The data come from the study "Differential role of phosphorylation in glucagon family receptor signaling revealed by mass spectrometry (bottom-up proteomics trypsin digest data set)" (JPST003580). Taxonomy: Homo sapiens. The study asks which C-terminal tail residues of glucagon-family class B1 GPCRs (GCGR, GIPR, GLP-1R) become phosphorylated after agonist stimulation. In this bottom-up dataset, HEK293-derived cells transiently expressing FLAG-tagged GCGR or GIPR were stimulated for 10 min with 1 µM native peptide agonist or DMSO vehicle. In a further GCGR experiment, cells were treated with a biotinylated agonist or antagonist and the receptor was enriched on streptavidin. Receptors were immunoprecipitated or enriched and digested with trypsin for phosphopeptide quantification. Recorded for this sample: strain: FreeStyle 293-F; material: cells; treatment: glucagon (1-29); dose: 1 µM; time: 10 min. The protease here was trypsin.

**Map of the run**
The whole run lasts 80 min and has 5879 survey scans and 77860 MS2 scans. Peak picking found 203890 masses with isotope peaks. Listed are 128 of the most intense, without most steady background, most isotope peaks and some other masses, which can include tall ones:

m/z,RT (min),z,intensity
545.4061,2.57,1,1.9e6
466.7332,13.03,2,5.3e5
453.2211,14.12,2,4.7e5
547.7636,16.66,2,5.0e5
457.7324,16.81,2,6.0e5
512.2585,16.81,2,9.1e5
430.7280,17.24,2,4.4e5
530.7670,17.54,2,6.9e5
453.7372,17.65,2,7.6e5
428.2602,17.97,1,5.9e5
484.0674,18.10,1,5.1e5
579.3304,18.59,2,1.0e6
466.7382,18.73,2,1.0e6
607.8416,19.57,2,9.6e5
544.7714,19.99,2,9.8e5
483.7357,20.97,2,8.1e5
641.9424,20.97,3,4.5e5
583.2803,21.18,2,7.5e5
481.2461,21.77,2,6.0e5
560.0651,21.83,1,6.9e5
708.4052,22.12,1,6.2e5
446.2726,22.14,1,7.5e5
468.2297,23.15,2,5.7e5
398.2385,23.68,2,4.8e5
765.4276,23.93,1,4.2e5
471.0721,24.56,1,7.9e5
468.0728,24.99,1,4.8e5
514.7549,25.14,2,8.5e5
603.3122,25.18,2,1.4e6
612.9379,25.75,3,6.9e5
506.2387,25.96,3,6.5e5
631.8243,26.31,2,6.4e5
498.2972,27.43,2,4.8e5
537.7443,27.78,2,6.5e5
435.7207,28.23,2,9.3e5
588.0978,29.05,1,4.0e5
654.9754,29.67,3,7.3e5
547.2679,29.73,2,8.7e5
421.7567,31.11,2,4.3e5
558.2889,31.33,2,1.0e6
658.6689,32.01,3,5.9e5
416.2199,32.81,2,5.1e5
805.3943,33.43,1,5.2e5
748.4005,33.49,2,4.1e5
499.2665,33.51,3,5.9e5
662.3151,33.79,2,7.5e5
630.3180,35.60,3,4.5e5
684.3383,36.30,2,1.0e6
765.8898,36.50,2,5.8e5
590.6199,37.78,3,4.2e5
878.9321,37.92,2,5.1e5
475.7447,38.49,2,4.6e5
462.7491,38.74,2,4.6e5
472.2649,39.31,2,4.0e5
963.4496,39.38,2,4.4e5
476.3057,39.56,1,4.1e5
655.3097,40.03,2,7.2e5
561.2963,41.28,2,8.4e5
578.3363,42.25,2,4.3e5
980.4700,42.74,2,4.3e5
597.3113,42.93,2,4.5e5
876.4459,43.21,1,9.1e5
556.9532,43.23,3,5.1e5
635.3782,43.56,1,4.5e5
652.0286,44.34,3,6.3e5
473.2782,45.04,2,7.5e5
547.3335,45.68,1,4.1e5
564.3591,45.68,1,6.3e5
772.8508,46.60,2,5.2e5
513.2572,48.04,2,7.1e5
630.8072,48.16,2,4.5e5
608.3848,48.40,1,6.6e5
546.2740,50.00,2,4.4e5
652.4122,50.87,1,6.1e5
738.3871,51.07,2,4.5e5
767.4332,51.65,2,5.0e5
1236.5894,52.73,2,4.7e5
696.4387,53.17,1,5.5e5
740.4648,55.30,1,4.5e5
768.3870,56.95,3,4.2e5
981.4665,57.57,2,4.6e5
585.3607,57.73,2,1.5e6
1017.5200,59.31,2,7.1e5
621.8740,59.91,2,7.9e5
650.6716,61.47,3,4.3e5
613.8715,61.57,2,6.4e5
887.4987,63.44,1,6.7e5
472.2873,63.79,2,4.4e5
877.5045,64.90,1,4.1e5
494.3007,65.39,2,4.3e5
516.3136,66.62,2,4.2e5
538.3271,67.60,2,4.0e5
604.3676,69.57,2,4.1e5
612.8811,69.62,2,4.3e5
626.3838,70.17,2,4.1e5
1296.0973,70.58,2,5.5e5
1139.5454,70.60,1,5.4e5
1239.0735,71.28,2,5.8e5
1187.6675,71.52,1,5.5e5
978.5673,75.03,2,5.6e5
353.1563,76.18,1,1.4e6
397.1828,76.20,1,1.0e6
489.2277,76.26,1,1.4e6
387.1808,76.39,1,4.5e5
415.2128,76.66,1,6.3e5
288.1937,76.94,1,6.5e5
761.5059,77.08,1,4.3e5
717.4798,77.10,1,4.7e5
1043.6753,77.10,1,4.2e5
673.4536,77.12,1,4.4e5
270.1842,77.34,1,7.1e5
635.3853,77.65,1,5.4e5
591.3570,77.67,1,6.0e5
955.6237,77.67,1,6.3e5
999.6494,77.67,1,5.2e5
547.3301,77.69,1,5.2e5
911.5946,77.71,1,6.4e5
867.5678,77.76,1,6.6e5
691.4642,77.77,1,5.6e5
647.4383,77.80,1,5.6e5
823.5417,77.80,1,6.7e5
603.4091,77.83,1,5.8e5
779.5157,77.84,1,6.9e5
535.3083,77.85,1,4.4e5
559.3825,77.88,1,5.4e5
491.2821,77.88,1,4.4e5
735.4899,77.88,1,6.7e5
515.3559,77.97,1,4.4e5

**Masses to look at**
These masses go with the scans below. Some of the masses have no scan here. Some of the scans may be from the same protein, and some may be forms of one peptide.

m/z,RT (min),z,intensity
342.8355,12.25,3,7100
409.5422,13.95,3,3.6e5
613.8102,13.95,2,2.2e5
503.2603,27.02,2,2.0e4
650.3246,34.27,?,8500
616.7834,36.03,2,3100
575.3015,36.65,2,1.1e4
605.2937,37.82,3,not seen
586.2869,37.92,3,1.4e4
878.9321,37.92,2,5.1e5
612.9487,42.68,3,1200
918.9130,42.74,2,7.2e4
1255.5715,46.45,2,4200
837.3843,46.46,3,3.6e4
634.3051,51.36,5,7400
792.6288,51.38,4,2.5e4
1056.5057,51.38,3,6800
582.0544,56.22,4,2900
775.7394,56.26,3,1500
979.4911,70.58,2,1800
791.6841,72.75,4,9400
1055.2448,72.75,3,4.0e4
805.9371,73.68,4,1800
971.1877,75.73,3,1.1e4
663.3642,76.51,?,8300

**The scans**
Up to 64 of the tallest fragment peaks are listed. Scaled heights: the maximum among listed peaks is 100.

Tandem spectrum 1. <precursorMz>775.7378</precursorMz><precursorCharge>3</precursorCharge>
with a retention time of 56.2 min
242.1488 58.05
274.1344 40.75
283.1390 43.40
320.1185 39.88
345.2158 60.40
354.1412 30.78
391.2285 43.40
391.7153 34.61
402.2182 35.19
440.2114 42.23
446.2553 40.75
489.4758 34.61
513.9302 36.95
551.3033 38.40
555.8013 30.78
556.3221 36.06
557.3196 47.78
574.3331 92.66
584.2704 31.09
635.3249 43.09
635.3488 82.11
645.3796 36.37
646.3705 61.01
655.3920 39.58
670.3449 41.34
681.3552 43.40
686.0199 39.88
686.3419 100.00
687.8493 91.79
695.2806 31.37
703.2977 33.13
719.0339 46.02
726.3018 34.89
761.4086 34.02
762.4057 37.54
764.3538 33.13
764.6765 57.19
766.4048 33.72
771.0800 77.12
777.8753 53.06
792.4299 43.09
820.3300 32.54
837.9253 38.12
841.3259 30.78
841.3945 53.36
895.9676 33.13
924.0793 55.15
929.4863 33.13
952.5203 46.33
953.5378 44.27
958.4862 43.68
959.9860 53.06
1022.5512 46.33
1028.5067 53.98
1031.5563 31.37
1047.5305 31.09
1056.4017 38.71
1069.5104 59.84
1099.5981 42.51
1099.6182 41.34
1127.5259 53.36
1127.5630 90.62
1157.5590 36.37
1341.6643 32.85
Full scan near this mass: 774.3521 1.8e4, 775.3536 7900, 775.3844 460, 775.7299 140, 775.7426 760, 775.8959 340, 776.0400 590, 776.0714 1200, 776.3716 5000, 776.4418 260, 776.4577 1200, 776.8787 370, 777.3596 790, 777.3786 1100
Putative IDs: {"LGVHEVVFAFVTDEHAQGTLR": "probable, 90%"}
Ions assigned: 574.3331: y5, 645.3796: y6, 391.7153: y7^2, 1127.5259: y10, 959.9860: y17^2, 1028.5067: y18^2, 719.0339: y19^3, 635.3488: b6, 952.5203: b9, 1099.5981: b10, 556.3221: y5-H2O

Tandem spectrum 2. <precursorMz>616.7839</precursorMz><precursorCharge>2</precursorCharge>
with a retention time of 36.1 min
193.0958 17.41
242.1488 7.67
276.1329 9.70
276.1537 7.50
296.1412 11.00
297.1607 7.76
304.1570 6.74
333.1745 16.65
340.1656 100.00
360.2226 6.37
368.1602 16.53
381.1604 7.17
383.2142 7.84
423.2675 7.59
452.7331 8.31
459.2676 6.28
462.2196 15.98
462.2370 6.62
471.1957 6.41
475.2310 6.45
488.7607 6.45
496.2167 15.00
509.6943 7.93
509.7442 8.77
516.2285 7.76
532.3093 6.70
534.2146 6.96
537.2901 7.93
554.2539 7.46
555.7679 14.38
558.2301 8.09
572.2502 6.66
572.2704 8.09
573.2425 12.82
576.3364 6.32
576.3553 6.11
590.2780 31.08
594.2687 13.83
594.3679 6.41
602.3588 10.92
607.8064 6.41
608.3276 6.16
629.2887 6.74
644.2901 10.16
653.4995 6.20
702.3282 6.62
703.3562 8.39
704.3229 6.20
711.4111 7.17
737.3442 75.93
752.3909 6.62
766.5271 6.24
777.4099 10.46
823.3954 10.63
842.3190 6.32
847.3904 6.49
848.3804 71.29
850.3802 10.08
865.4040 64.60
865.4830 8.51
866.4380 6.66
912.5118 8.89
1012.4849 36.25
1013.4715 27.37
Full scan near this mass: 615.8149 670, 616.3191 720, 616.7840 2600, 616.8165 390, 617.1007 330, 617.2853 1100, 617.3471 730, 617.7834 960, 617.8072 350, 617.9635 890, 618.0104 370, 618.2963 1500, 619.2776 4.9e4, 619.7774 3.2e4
Putative IDs: {"[+57.0215]-YFQFQEEGK": "likely, 70%", "something unlisted": "unlikely, 30%"}
Ions assigned: 333.1745: y3, 462.2196: y4, 590.2780: y5, 737.3442: y6, 865.4040: y7, 368.1602: b2, 496.2167: b3, 572.2704: y5-H2O, 847.3904: y7-H2O, 848.3804: y7-NH3, 193.0958: a1, 340.1656: a2, 276.1329: internal FQ

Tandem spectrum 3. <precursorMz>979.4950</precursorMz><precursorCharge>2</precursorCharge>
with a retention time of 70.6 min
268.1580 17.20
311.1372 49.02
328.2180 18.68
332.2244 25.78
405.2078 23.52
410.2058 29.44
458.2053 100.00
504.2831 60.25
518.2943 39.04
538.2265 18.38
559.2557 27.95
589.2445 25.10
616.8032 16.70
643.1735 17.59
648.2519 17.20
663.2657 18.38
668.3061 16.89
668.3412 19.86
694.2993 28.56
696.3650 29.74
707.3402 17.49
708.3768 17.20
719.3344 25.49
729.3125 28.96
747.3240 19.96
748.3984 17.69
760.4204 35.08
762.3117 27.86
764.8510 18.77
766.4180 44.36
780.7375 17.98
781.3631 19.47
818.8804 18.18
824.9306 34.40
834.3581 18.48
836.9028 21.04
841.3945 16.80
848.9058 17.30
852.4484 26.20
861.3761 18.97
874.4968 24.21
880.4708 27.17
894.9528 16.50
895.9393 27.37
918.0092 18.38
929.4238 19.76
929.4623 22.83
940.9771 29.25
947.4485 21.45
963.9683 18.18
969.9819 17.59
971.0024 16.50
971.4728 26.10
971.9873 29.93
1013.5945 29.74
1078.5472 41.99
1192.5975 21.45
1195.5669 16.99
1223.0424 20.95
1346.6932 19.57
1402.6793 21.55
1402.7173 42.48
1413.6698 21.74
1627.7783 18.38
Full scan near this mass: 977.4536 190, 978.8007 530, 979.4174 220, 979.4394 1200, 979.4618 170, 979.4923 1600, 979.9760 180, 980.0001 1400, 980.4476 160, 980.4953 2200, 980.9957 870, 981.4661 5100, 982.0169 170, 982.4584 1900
Putative IDs: {"VYGSFLVNPESGYNVSLL": "likely, 80%", "something unlisted": "unlikely, 20%"}
Ions assigned: 332.2244: y3, 852.4484: y8, 1078.5472: y10, 1192.5975: y11, 766.4180: b7, 880.4708: b8, 1413.6698: b13, 748.3984: b7-H2O, 971.0024: precursor-NH3^2

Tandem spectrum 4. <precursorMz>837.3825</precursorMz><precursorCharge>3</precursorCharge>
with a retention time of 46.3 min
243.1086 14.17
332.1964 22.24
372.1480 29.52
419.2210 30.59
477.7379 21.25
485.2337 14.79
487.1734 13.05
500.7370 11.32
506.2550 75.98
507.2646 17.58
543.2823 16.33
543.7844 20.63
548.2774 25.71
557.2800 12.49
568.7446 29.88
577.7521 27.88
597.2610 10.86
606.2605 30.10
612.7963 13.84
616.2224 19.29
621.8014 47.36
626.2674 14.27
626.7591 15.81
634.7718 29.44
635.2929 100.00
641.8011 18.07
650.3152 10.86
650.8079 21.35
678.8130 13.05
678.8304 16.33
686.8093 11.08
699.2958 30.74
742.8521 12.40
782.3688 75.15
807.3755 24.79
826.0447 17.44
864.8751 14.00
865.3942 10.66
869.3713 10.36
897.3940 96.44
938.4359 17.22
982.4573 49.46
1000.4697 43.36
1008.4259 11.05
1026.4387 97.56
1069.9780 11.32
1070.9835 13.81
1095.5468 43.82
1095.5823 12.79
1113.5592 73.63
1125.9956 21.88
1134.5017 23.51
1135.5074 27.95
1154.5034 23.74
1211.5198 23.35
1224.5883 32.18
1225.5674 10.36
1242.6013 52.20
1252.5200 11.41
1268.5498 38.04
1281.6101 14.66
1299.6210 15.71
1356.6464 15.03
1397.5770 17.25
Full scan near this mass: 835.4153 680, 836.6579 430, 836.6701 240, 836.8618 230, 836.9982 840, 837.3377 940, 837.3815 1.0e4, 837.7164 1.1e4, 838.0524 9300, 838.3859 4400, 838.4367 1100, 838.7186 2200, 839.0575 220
Putative IDs: {"EIETYHNLLEGGQEDFESSGAGK": "confident, 99%"}
Ions assigned: 332.1964: y4, 419.2210: y5, 506.2550: y6, 635.2929: y7, 782.3688: y8, 897.3940: y9, 1026.4387: y10, 1154.5034: y11, 577.7521: y11^2, 1211.5198: y12, 606.2605: y12^2, 1268.5498: y13, 634.7718: y13^2, 1397.5770: y14, 699.2958: y14^2, 1069.9780: y20^2, 1134.5017: y21^2, 1000.4697: b8, 500.7370: b8^2, 1113.5592: b9, 557.2800: b9^2, 1242.6013: b10, 621.8014: b10^2, 1299.6210: b11, 650.3152: b11^2, 1356.6464: b12, 678.8304: b12^2, 742.8521: b13^2, 807.3755: b14^2, 864.8751: b15^2, 938.4359: b16^2, 1008.4259: y10-H2O, 568.7446: y11-H2O^2, 597.2610: y12-H2O^2, 626.2674: y13-NH3^2, 1125.9956: y21-NH3^2, 869.3713: b7-H2O, 982.4573: b8-H2O, 1095.5468: b9-H2O, 548.2774: b9-H2O^2, 1224.5883: b10-H2O, 1225.5674: b10-NH3, 612.7963: b10-H2O^2, 1281.6101: b11-H2O, 641.8011: b11-NH3^2, 243.1086: internal GGQ, 372.1480: internal EGGQ

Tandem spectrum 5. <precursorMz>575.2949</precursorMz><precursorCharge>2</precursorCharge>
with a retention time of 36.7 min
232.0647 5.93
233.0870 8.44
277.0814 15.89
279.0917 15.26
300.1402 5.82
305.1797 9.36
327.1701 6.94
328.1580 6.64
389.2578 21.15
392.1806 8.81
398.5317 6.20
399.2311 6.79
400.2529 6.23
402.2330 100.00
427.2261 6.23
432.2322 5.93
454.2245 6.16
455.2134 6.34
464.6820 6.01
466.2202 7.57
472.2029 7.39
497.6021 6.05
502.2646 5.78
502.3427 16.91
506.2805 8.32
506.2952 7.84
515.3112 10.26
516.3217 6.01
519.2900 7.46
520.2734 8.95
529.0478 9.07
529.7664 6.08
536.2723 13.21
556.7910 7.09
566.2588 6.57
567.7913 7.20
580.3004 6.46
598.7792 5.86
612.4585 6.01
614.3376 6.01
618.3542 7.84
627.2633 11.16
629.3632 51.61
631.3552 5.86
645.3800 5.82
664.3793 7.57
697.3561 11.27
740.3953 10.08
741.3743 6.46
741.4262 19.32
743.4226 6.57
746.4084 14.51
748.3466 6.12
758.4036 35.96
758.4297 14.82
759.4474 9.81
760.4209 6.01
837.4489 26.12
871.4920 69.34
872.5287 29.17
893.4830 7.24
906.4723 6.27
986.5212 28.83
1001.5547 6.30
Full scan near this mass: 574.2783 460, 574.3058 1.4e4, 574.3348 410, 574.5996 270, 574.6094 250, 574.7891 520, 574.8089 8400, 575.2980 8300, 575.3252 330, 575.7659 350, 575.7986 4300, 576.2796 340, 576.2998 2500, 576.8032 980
Putative IDs: {"YDLENLPASK": "confident, 99%"}
Ions assigned: 305.1797: y3, 402.2330: y4, 515.3112: y5, 629.3632: y6, 758.4036: y7, 871.4920: y8, 986.5212: y9, 392.1806: b3, 748.3466: b6, 740.3953: y7-H2O, 741.3743: y7-NH3, 472.2029: internal DLEN

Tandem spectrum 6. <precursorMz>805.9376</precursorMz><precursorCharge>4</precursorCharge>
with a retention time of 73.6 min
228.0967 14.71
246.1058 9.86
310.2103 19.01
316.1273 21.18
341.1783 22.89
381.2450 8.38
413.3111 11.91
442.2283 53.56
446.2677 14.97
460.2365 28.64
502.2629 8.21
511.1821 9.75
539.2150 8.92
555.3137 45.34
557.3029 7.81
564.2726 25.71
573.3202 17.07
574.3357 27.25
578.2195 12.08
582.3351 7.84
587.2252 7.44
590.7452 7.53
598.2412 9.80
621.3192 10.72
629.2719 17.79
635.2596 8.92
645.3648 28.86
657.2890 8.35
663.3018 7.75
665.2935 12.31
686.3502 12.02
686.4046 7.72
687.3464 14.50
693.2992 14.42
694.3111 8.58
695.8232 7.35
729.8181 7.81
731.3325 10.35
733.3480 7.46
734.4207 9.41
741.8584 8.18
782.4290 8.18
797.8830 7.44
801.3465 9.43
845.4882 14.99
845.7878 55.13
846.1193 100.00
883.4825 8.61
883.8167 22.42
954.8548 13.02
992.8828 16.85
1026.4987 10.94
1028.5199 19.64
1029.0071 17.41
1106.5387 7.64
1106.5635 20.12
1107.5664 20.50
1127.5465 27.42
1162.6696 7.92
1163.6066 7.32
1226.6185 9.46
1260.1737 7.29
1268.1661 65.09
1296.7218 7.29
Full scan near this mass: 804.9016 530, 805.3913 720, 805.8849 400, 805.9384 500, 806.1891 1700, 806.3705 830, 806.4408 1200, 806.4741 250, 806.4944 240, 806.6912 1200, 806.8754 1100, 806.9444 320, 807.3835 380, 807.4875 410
Compared with scan 1, the neutral mass is about 895.53 Da heavier. Shared peaks include that scan's y5, y6, y10 and y18^2.
Putative IDs: {"[+57.0215]-STLTLIPLLGVHEVVFAFVTDEHAQGTLR": "likely, 75%", "something unlisted": "unlikely, 25%"}
Ions assigned: 446.2677: y4, 574.3357: y5, 645.3648: y6, 782.4290: y7, 1026.4987: y9, 1127.5465: y10, 564.2726: y10^2, 1226.6185: y11, 687.3464: y12^2, 1028.5199: y18^2, 1106.5635: y20^2, 1268.1661: y23^2, 845.7878: y23^3, 883.4825: y24^3, 954.8548: y26^3, 246.1058: b2, 460.2365: b4, 573.3202: b5, 686.4046: b6, 557.3029: y5-NH3, 228.0967: b2-H2O, 341.1783: b3-H2O, 442.2283: b4-H2O, 555.3137: b5-H2O, 846.1193: y23^3 iso1, 883.8167: y24^3 iso1

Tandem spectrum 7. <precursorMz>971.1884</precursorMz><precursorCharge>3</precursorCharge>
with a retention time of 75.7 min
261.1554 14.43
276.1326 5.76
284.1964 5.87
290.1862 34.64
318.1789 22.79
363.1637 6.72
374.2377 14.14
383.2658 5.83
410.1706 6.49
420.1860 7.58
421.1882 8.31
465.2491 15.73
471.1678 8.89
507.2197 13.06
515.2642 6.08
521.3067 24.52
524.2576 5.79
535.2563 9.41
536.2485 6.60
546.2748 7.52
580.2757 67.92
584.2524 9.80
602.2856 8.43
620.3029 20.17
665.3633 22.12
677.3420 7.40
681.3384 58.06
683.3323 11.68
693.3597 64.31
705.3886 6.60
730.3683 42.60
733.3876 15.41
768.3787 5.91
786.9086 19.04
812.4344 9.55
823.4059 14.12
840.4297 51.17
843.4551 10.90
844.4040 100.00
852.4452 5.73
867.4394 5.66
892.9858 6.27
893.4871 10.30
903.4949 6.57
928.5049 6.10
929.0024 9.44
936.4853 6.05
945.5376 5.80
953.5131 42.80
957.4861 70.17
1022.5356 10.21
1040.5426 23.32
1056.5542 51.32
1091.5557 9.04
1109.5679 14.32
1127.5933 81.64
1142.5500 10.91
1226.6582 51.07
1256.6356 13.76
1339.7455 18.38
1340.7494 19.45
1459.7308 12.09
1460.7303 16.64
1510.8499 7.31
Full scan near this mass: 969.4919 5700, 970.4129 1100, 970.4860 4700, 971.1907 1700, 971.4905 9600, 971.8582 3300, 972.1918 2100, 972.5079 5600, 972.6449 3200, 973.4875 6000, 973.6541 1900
Putative IDs: {"[+57.0215]-LFFDLFLSSFQGLLVAVLYC[+57.0215]FLNK": "likely, 70%", "something unlisted": "unlikely, 30%"}
Ions assigned: 261.1554: y2, 374.2377: y3, 521.3067: y4, 681.3384: y5, 844.4040: y6, 957.4861: y7, 1056.5542: y8, 1226.6582: y10, 1339.7455: y11, 892.9858: y15^2, 318.1789: b2, 465.2491: b3, 580.2757: b4, 693.3597: b5, 840.4297: b6, 953.5131: b7, 1040.5426: b8, 1459.7308: b12, 1022.5356: b8-H2O, 1109.5679: b9-H2O, 1256.6356: b10-H2O, 290.1862: a2, 665.3633: a5, 812.4344: a6, 276.1326: internal FQ, 284.1964: internal GLL, 363.1637: internal SFQ, 383.2658: internal GLLV, 410.1706: internal FFD, 420.1860: internal SFQG, 421.1882: internal C[+57.0215]FL, 471.1678: internal YC[+57.0215]F, 584.2524: internal LYC[+57.0215]F, 893.4871: y15^2 iso1, 1340.7494: y11 iso1, 1460.7303: b12 iso1

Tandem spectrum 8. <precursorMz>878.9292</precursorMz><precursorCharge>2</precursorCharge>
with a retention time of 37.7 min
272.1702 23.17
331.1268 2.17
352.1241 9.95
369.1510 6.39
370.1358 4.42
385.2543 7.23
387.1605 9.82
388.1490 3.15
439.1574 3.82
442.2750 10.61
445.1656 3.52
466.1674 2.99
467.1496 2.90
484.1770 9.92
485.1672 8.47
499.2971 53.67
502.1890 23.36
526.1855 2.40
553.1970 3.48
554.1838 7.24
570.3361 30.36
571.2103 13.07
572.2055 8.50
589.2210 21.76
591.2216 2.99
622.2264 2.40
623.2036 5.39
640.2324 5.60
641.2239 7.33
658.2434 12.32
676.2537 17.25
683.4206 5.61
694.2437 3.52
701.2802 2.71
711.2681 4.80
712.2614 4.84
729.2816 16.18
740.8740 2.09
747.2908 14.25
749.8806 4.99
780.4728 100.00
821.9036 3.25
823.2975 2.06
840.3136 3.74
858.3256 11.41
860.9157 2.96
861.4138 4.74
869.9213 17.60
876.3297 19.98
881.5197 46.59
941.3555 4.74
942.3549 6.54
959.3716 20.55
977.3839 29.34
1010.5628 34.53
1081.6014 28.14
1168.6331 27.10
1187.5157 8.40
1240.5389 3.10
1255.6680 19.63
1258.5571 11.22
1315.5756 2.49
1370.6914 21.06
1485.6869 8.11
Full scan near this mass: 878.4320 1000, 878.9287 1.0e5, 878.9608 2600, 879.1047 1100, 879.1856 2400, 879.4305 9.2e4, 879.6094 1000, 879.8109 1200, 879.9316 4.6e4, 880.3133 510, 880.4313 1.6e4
Putative IDs: {"GGGSQDSSAETPLAGGLPR": "confident, 99%"}
Ions assigned: 272.1702: y2, 385.2543: y3, 442.2750: y4, 499.2971: y5, 570.3361: y6, 683.4206: y7, 780.4728: y8, 881.5197: y9, 1010.5628: y10, 1081.6014: y11, 1168.6331: y12, 1255.6680: y13, 1370.6914: y14, 749.8806: y15^2, 821.9036: y17^2, 387.1605: b5, 502.1890: b6, 589.2210: b7, 676.2537: b8, 747.2908: b9, 876.3297: b10, 977.3839: b11, 1187.5157: b13, 1258.5571: b14, 1315.5756: b15, 1485.6869: b17, 740.8740: y15-H2O^2, 369.1510: b5-H2O, 370.1358: b5-NH3, 484.1770: b6-H2O, 485.1672: b6-NH3, 571.2103: b7-H2O, 658.2434: b8-H2O, 729.2816: b9-H2O, 858.3256: b10-H2O, 959.3716: b11-H2O, 1240.5389: b14-H2O, 869.9213: precursor-H2O^2, 331.1268: internal SQD, 388.1490: internal GSQD

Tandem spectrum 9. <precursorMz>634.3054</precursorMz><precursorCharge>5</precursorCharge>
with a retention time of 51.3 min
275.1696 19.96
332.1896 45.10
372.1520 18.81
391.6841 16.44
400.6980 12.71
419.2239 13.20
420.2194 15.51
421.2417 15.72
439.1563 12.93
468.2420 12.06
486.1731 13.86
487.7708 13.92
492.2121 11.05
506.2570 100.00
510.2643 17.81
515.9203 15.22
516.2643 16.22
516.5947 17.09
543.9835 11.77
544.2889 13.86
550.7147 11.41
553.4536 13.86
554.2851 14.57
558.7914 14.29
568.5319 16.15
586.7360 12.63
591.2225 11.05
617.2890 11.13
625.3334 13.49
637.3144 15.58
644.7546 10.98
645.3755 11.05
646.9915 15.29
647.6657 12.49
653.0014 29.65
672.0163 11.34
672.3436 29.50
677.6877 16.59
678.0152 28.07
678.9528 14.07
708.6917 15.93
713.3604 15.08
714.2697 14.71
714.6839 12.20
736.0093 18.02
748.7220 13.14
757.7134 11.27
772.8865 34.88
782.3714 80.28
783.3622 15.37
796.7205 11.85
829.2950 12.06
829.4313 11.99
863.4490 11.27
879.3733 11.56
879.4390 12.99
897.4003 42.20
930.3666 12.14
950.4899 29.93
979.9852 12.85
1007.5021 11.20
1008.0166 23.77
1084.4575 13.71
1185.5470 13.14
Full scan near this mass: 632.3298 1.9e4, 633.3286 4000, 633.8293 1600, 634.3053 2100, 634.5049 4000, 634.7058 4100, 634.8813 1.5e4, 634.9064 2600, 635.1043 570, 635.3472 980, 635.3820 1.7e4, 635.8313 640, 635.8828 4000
Against scan 4, the neutral mass is about 657.36 Da heavier. Shared peaks include that scan's y4, y5, y6, y8 and y9. Shifted by that mass, divided by the ion's charge: scan 4's b8^2 to 829.4313 (b13^2 here), b10^2 to 950.4899 (b15^2 here), b12^2 to 1007.5021 (b17^2 here).
Putative IDs: {"MRLEKEIETYHNLLEGGQEDFESSGAGK": "probable, 90%"}
Ions assigned: 275.1696: y3, 332.1896: y4, 419.2239: y5, 506.2570: y6, 782.3714: y8, 391.6841: y8^2, 897.4003: y9, 772.8865: b12^2, 829.4313: b13^2, 950.4899: b15^2, 653.0014: b16^3, 1007.5021: b17^2, 672.0163: b17^3, 714.6839: b18^3, 757.7134: b19^3, 617.2890: y7-H2O, 879.3733: y9-H2O, 372.1520: internal EGGQ

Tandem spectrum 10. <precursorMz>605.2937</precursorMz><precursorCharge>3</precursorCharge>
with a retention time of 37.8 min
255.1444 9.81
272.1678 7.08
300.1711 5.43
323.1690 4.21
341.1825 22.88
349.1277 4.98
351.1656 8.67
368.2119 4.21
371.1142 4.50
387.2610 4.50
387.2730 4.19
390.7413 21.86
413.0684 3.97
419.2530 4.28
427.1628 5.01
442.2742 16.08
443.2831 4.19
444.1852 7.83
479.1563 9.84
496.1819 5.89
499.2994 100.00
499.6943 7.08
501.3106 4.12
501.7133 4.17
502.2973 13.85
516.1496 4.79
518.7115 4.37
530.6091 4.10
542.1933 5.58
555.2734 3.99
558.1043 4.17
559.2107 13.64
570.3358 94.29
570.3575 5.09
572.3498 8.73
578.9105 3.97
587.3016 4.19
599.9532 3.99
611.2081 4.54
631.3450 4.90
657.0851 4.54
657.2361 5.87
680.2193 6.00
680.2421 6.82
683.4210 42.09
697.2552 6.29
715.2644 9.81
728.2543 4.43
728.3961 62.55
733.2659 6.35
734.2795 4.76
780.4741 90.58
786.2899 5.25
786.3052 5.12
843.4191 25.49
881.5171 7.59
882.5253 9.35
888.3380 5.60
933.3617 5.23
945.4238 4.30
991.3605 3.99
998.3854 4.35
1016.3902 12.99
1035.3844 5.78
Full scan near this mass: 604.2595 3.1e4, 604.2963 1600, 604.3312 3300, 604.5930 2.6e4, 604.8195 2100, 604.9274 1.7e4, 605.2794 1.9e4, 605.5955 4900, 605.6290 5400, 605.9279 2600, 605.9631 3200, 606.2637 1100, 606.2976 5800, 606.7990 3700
Compared with scan 8, this peptide measures about 57.02 Da heavier. Recurring here: that scan's y2, y4, y5, y6, y7, y8 and y9. Moved by the same mass: that scan's b5 to 444.1852, b6 to 559.2107, b8 to 733.2659, b10 to 933.3617.
Putative IDs: {"[+57.0215]-GGGSQDSSAETPLAGGLPR": "possible, 60%", "something unlisted": "possible, 40%"}
Ions assigned: 272.1678: y2, 442.2742: y4, 499.2994: y5, 570.3358: y6, 683.4210: y7, 780.4741: y8, 390.7413: y8^2, 881.5171: y9, 444.1852: b5, 559.2107: b6, 733.2659: b8, 933.3617: b10, 255.1444: y2-NH3, 427.1628: b5-NH3, 542.1933: b6-NH3, 715.2644: b8-H2O, 786.3052: b9-H2O, 1016.3902: b11-H2O

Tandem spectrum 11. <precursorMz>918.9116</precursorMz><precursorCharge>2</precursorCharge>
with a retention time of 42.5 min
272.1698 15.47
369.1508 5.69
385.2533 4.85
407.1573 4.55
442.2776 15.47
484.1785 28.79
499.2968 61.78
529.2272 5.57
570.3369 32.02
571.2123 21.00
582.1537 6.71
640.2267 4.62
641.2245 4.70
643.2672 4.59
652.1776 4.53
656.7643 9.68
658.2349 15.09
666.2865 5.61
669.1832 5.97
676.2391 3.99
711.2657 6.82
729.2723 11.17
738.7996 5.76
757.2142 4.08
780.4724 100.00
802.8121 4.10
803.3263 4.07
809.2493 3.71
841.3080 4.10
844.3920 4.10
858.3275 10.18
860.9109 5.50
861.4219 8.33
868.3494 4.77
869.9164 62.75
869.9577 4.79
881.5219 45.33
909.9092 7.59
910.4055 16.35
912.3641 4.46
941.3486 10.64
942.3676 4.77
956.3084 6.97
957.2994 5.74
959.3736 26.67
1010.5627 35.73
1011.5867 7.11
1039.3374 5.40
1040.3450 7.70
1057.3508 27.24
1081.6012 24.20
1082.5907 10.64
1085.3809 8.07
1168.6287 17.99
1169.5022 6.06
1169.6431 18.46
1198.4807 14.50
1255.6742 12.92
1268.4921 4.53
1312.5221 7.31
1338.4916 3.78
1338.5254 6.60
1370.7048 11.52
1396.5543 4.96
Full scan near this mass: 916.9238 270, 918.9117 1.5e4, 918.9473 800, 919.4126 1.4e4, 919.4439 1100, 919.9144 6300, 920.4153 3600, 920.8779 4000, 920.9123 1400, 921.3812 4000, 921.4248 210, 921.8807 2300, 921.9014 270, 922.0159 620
Relative to scan 8, the neutral mass is about 79.96 Da heavier. The peaks in common include that scan's y6, y8, y9, y10, y11, y12, y13 and y14. Shifted by that mass: scan 8's b6 to 582.1537, b7 to 669.1832, b10 to 956.3084, b11 to 1057.3508, b14 to 1338.5254.
Putative IDs: {"GGGS[+79.9663]QDSSAETPLAGGLPR": "probable, 95%"}
Ions assigned: 272.1698: y2, 385.2533: y3, 442.2776: y4, 499.2968: y5, 570.3369: y6, 780.4724: y8, 881.5219: y9, 1010.5627: y10, 1081.6012: y11, 1168.6287: y12, 1255.6742: y13, 1370.7048: y14, 582.1537: b6, 669.1832: b7, 956.3084: b10, 1057.3508: b11, 1338.5254: b14, 369.1508: b5-H3PO4, 484.1785: b6-H3PO4, 571.2123: b7-H3PO4, 658.2349: b8-H3PO4, 729.2723: b9-H3PO4, 809.2493: b9-H2O, 858.3275: b10-H3PO4, 959.3736: b11-H3PO4, 1039.3374: b11-H2O, 1169.5022: b13-H3PO4, 869.9164: precursor-H3PO4^2, 909.9092: precursor-H2O^2, 910.4055: precursor-NH3^2

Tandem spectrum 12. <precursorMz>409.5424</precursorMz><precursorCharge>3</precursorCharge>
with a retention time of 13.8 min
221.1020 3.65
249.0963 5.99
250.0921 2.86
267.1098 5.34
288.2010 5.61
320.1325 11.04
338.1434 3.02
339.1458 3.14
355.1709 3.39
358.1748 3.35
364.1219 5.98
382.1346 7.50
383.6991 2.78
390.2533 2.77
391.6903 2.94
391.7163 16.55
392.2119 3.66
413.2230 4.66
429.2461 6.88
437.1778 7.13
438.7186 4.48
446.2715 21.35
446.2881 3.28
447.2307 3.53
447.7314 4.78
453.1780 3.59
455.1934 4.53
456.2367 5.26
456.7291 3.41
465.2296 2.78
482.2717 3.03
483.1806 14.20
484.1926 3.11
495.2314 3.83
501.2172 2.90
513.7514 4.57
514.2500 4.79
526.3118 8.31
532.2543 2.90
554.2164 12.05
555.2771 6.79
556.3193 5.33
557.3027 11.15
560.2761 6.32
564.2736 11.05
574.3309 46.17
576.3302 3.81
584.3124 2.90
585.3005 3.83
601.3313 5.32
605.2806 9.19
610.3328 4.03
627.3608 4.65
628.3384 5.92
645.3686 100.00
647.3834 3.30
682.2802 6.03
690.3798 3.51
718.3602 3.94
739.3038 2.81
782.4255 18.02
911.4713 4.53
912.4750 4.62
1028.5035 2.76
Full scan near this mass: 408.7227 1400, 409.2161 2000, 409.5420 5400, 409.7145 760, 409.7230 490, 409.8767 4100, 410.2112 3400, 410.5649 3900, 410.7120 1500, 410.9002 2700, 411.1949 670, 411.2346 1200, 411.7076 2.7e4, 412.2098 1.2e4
Relative to scan 1, this peptide measures about 1098.59 Da lighter. Shared peaks include scan 1's y5, y6 and y7^2.
Putative IDs: {"VTDEHAQGTLR": "confident, 99%"}
Ions assigned: 288.2010: y2, 446.2715: y4, 574.3309: y5, 645.3686: y6, 782.4255: y7, 391.7163: y7^2, 911.4713: y8, 456.2367: y8^2, 513.7514: y9^2, 564.2736: y10^2, 429.2461: y4-NH3, 556.3193: y5-H2O, 557.3027: y5-NH3, 627.3608: y6-H2O, 628.3384: y6-NH3, 447.2307: y8-H2O^2, 555.2771: y10-H2O^2, 249.0963: internal EH-H2O, 267.1098: internal EH, 320.1325: internal EHA-H2O, 338.1434: internal EHA, 364.1219: internal DEH-H2O, 382.1346: internal DEH, 483.1806: internal TDEH, 514.2500: y9^2 iso1, 912.4750: y8 iso1

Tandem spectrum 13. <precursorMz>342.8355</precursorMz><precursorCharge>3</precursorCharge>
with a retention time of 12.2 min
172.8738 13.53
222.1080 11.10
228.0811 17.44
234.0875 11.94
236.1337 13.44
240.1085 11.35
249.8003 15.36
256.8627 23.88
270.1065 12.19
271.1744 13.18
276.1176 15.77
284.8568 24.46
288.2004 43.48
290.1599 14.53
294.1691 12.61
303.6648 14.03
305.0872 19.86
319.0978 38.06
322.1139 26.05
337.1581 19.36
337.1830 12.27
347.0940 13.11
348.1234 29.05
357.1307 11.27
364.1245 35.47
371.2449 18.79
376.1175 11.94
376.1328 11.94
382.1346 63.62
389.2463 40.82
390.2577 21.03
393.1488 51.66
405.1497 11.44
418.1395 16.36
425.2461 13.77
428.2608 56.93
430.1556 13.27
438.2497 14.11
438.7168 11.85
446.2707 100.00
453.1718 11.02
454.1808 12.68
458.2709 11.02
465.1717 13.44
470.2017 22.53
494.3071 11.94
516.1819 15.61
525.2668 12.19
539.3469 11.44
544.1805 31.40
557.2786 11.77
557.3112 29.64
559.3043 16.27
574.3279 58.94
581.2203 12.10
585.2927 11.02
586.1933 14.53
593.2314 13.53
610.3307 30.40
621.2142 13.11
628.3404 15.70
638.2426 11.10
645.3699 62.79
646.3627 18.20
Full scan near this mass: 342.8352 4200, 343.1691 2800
Against scan 12, the neutral mass is about 200.12 Da lighter. The peaks in common include that scan's y2, y4, y5 and y6.
Putative IDs: {"DEHAQGTLR": "confident, 98%"}
Ions assigned: 288.2004: y2, 389.2463: y3, 446.2707: y4, 574.3279: y5, 645.3699: y6, 382.1346: b3, 453.1718: b4, 581.2203: b5, 638.2426: b6, 271.1744: y2-NH3, 371.2449: y3-H2O, 428.2608: y4-H2O, 557.3112: y5-NH3, 628.3404: y6-NH3, 364.1245: b3-H2O, 621.2142: b6-NH3, 337.1581: precursor-NH3^3

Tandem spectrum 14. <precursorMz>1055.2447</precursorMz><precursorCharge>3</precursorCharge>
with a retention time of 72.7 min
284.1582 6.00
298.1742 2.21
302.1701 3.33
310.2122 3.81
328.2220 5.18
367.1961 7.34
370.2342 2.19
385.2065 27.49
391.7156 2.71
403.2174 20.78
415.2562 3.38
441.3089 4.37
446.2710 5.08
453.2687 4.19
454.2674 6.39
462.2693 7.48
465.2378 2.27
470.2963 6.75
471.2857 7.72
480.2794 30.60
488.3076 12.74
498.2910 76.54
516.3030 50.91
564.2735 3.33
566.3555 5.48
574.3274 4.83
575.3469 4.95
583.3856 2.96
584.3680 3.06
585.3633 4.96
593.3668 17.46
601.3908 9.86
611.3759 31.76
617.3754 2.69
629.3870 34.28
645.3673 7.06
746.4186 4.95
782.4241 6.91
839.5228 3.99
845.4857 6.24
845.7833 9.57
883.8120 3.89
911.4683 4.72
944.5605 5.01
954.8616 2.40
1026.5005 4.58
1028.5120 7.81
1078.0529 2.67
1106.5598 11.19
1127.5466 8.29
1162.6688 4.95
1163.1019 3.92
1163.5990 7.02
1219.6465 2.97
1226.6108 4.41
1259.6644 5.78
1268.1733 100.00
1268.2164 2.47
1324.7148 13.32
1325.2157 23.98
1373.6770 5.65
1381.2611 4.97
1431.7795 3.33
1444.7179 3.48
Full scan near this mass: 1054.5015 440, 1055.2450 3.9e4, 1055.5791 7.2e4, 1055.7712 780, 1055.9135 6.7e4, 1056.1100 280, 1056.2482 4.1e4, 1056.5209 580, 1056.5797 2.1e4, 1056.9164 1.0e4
Against scan 1, the neutral mass is about 838.52 Da heavier. The peaks in common include that scan's y5, y6, y7^2, y10 and y18^2.
Putative IDs: {"STLTLIPLLGVHEVVFAFVTDEHAQGTLR": "confident, 99%"}
Ions assigned: 446.2710: y4, 574.3274: y5, 645.3673: y6, 782.4241: y7, 391.7156: y7^2, 911.4683: y8, 1026.5005: y9, 1127.5466: y10, 564.2735: y10^2, 1226.6108: y11, 1373.6770: y12, 1444.7179: y13, 1028.5120: y18^2, 1078.0529: y19^2, 1106.5598: y20^2, 1163.1019: y21^2, 1219.6465: y22^2, 1268.1733: y23^2, 1324.7148: y24^2, 1381.2611: y25^2, 1431.7795: y26^2, 302.1701: b3, 403.2174: b4, 516.3030: b5, 629.3870: b6, 839.5228: b8, 1259.6644: y23-NH3^2, 284.1582: b3-H2O, 385.2065: b4-H2O, 498.2910: b5-H2O, 611.3759: b6-H2O, 488.3076: a5, 601.3908: a6, 310.2122: internal LTL-H2O, 328.2220: internal LTL, 441.3089: internal LTLI, 617.3754: internal PLLGVH, 1163.5990: y21^2 iso1, 1325.2157: y24^2 iso1

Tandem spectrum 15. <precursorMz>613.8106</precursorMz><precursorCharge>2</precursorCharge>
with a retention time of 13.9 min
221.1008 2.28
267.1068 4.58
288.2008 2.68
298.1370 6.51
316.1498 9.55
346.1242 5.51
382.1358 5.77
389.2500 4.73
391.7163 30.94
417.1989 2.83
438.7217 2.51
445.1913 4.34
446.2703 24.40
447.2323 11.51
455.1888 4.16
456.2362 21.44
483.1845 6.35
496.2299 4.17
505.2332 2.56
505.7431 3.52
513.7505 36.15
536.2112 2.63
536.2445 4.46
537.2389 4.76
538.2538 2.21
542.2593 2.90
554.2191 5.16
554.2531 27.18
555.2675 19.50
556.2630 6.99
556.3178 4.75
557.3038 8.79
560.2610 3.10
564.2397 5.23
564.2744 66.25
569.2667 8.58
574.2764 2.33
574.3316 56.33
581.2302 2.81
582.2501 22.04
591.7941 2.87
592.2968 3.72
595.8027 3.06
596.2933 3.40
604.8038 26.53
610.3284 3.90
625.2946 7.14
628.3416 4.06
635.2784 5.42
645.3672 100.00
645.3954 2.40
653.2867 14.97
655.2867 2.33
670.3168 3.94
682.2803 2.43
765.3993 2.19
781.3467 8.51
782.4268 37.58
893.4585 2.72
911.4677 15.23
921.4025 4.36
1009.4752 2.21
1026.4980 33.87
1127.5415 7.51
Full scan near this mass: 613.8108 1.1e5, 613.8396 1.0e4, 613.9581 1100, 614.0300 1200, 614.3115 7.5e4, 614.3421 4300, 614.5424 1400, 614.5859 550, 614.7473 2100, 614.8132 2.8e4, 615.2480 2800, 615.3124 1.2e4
Same neutral mass as scan 12, in a different charge state and at about the same time. Recurring here: that scan's y5, y6, y7, y7^2, y8, y8^2, y9^2 and y10^2.
Putative IDs: {"VTDEHAQGTLR": "confident, 99%"}
Ions assigned: 288.2008: y2, 389.2500: y3, 446.2703: y4, 574.3316: y5, 645.3672: y6, 782.4268: y7, 391.7163: y7^2, 911.4677: y8, 456.2362: y8^2, 1026.4980: y9, 513.7505: y9^2, 1127.5415: y10, 564.2744: y10^2, 316.1498: b3, 445.1913: b4, 582.2501: b5, 653.2867: b6, 781.3467: b7, 556.3178: y5-H2O, 557.3038: y5-NH3, 628.3416: y6-NH3, 765.3993: y7-NH3, 893.4585: y8-H2O, 447.2323: y8-H2O^2, 1009.4752: y9-NH3, 505.2332: y9-NH3^2, 555.2675: y10-H2O^2, 298.1370: b3-H2O, 564.2397: b5-H2O, 635.2784: b6-H2O, 921.4025: b9-H2O, 417.1989: a4, 554.2531: a5, 625.2946: a6, 604.8038: precursor-H2O^2, 267.1068: internal EH, 346.1242: internal TDE, 382.1358: internal DEH, 483.1845: internal TDEH

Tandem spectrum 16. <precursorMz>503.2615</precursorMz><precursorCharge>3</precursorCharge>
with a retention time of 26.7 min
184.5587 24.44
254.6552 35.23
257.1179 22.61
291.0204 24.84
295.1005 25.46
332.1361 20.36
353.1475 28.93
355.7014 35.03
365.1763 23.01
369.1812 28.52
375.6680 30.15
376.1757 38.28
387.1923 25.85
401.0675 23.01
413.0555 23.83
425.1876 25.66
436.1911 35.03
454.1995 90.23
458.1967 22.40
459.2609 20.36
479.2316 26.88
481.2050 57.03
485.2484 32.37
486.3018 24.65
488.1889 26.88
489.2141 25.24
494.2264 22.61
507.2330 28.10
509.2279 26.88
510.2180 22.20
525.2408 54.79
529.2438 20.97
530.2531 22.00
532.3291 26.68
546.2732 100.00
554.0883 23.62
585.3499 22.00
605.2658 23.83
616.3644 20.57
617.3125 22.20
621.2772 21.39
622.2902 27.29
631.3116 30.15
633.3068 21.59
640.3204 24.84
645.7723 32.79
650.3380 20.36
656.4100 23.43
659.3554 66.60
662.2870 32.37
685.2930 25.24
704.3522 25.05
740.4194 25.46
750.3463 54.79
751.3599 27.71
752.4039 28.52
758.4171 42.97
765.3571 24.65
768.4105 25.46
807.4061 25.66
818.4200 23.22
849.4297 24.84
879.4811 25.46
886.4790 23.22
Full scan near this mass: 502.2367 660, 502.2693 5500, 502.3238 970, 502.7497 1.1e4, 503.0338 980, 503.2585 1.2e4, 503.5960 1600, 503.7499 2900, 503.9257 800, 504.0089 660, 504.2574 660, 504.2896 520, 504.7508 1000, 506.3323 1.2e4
Putative IDs: {"[+57.0215]-ASHTAPQVLFSHR": "possible, 55%", "ASH[+57.0215]TAPQVLFSHR": "unlikely, 15%", "something unlisted": "unlikely, 30%"}
Ions assigned under the best match: 546.2732: y4, 659.3554: y5, 758.4171: y6, 886.4790: y7, 353.1475: b3, 454.1995: b4, 525.2408: b5, 622.2902: b6, 750.3463: b7, 529.2438: y4-NH3, 740.4194: y6-H2O, 436.1911: b4-H2O, 507.2330: b5-H2O, 485.2484: internal LFSH

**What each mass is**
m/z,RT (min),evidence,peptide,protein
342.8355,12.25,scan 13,DEHAQGTLR,GCGR
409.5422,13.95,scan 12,VTDEHAQGTLR,GCGR
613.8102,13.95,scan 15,VTDEHAQGTLR,GCGR
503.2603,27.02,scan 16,[+57.0215]-ASHTAPQVLFSHR (uncertain),"ARPC2, if the peptide is right"
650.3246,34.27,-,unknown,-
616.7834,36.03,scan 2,[+57.0215]-YFQFQEEGK (uncertain),"ARPC2, if the peptide is right"
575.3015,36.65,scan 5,YDLENLPASK,ARPC2
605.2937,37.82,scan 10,[+57.0215]-GGGSQDSSAETPLAGGLPR (uncertain),"GCGR, if the peptide is right"
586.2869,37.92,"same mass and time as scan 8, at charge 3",GGGSQDSSAETPLAGGLPR,GCGR
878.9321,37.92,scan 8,GGGSQDSSAETPLAGGLPR,GCGR
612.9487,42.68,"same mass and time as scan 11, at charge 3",GGGS[+79.9663]QDSSAETPLAGGLPR,GCGR
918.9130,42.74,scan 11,GGGS[+79.9663]QDSSAETPLAGGLPR,GCGR
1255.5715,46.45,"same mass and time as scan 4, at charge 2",EIETYHNLLEGGQEDFESSGAGK,"KRT9 (or a close relative), a contaminant"
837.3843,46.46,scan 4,EIETYHNLLEGGQEDFESSGAGK,"KRT9 (or a close relative), a contaminant"
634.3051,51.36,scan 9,MRLEKEIETYHNLLEGGQEDFESSGAGK,"KRT9 (or a close relative), a contaminant"
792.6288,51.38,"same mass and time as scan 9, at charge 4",MRLEKEIETYHNLLEGGQEDFESSGAGK,"KRT9 (or a close relative), a contaminant"
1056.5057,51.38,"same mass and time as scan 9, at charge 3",MRLEKEIETYHNLLEGGQEDFESSGAGK,"KRT9 (or a close relative), a contaminant"
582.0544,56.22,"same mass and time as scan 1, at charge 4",LGVHEVVFAFVTDEHAQGTLR,GCGR
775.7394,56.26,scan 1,LGVHEVVFAFVTDEHAQGTLR,GCGR
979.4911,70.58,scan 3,VYGSFLVNPESGYNVSLL (uncertain),"ARPC2, if the peptide is right"
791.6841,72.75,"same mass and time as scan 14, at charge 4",STLTLIPLLGVHEVVFAFVTDEHAQGTLR,GCGR
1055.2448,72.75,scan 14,STLTLIPLLGVHEVVFAFVTDEHAQGTLR,GCGR
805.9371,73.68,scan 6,[+57.0215]-STLTLIPLLGVHEVVFAFVTDEHAQGTLR (uncertain),"GCGR, if the peptide is right"
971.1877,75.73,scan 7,[+57.0215]-LFFDLFLSSFQGLLVAVLYC[+57.0215]FLNK (uncertain),"GCGR, if the peptide is right"
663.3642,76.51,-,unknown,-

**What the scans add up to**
- Scans 1, 8, 11, 12, 13, 14 and 15: 5 peptides of Glucagon receptor (GCGR, P47871). These scans cover residues 350-378 and 453-471 of its 477 residues. Scans 6, 7 and 10 may belong here too.
- Scans 4 and 9: 2 peptides of Keratin, type I cytoskeletal 9 (KRT9, P35527), a common contaminant. These scans cover residues 445-472 of its 623 residues.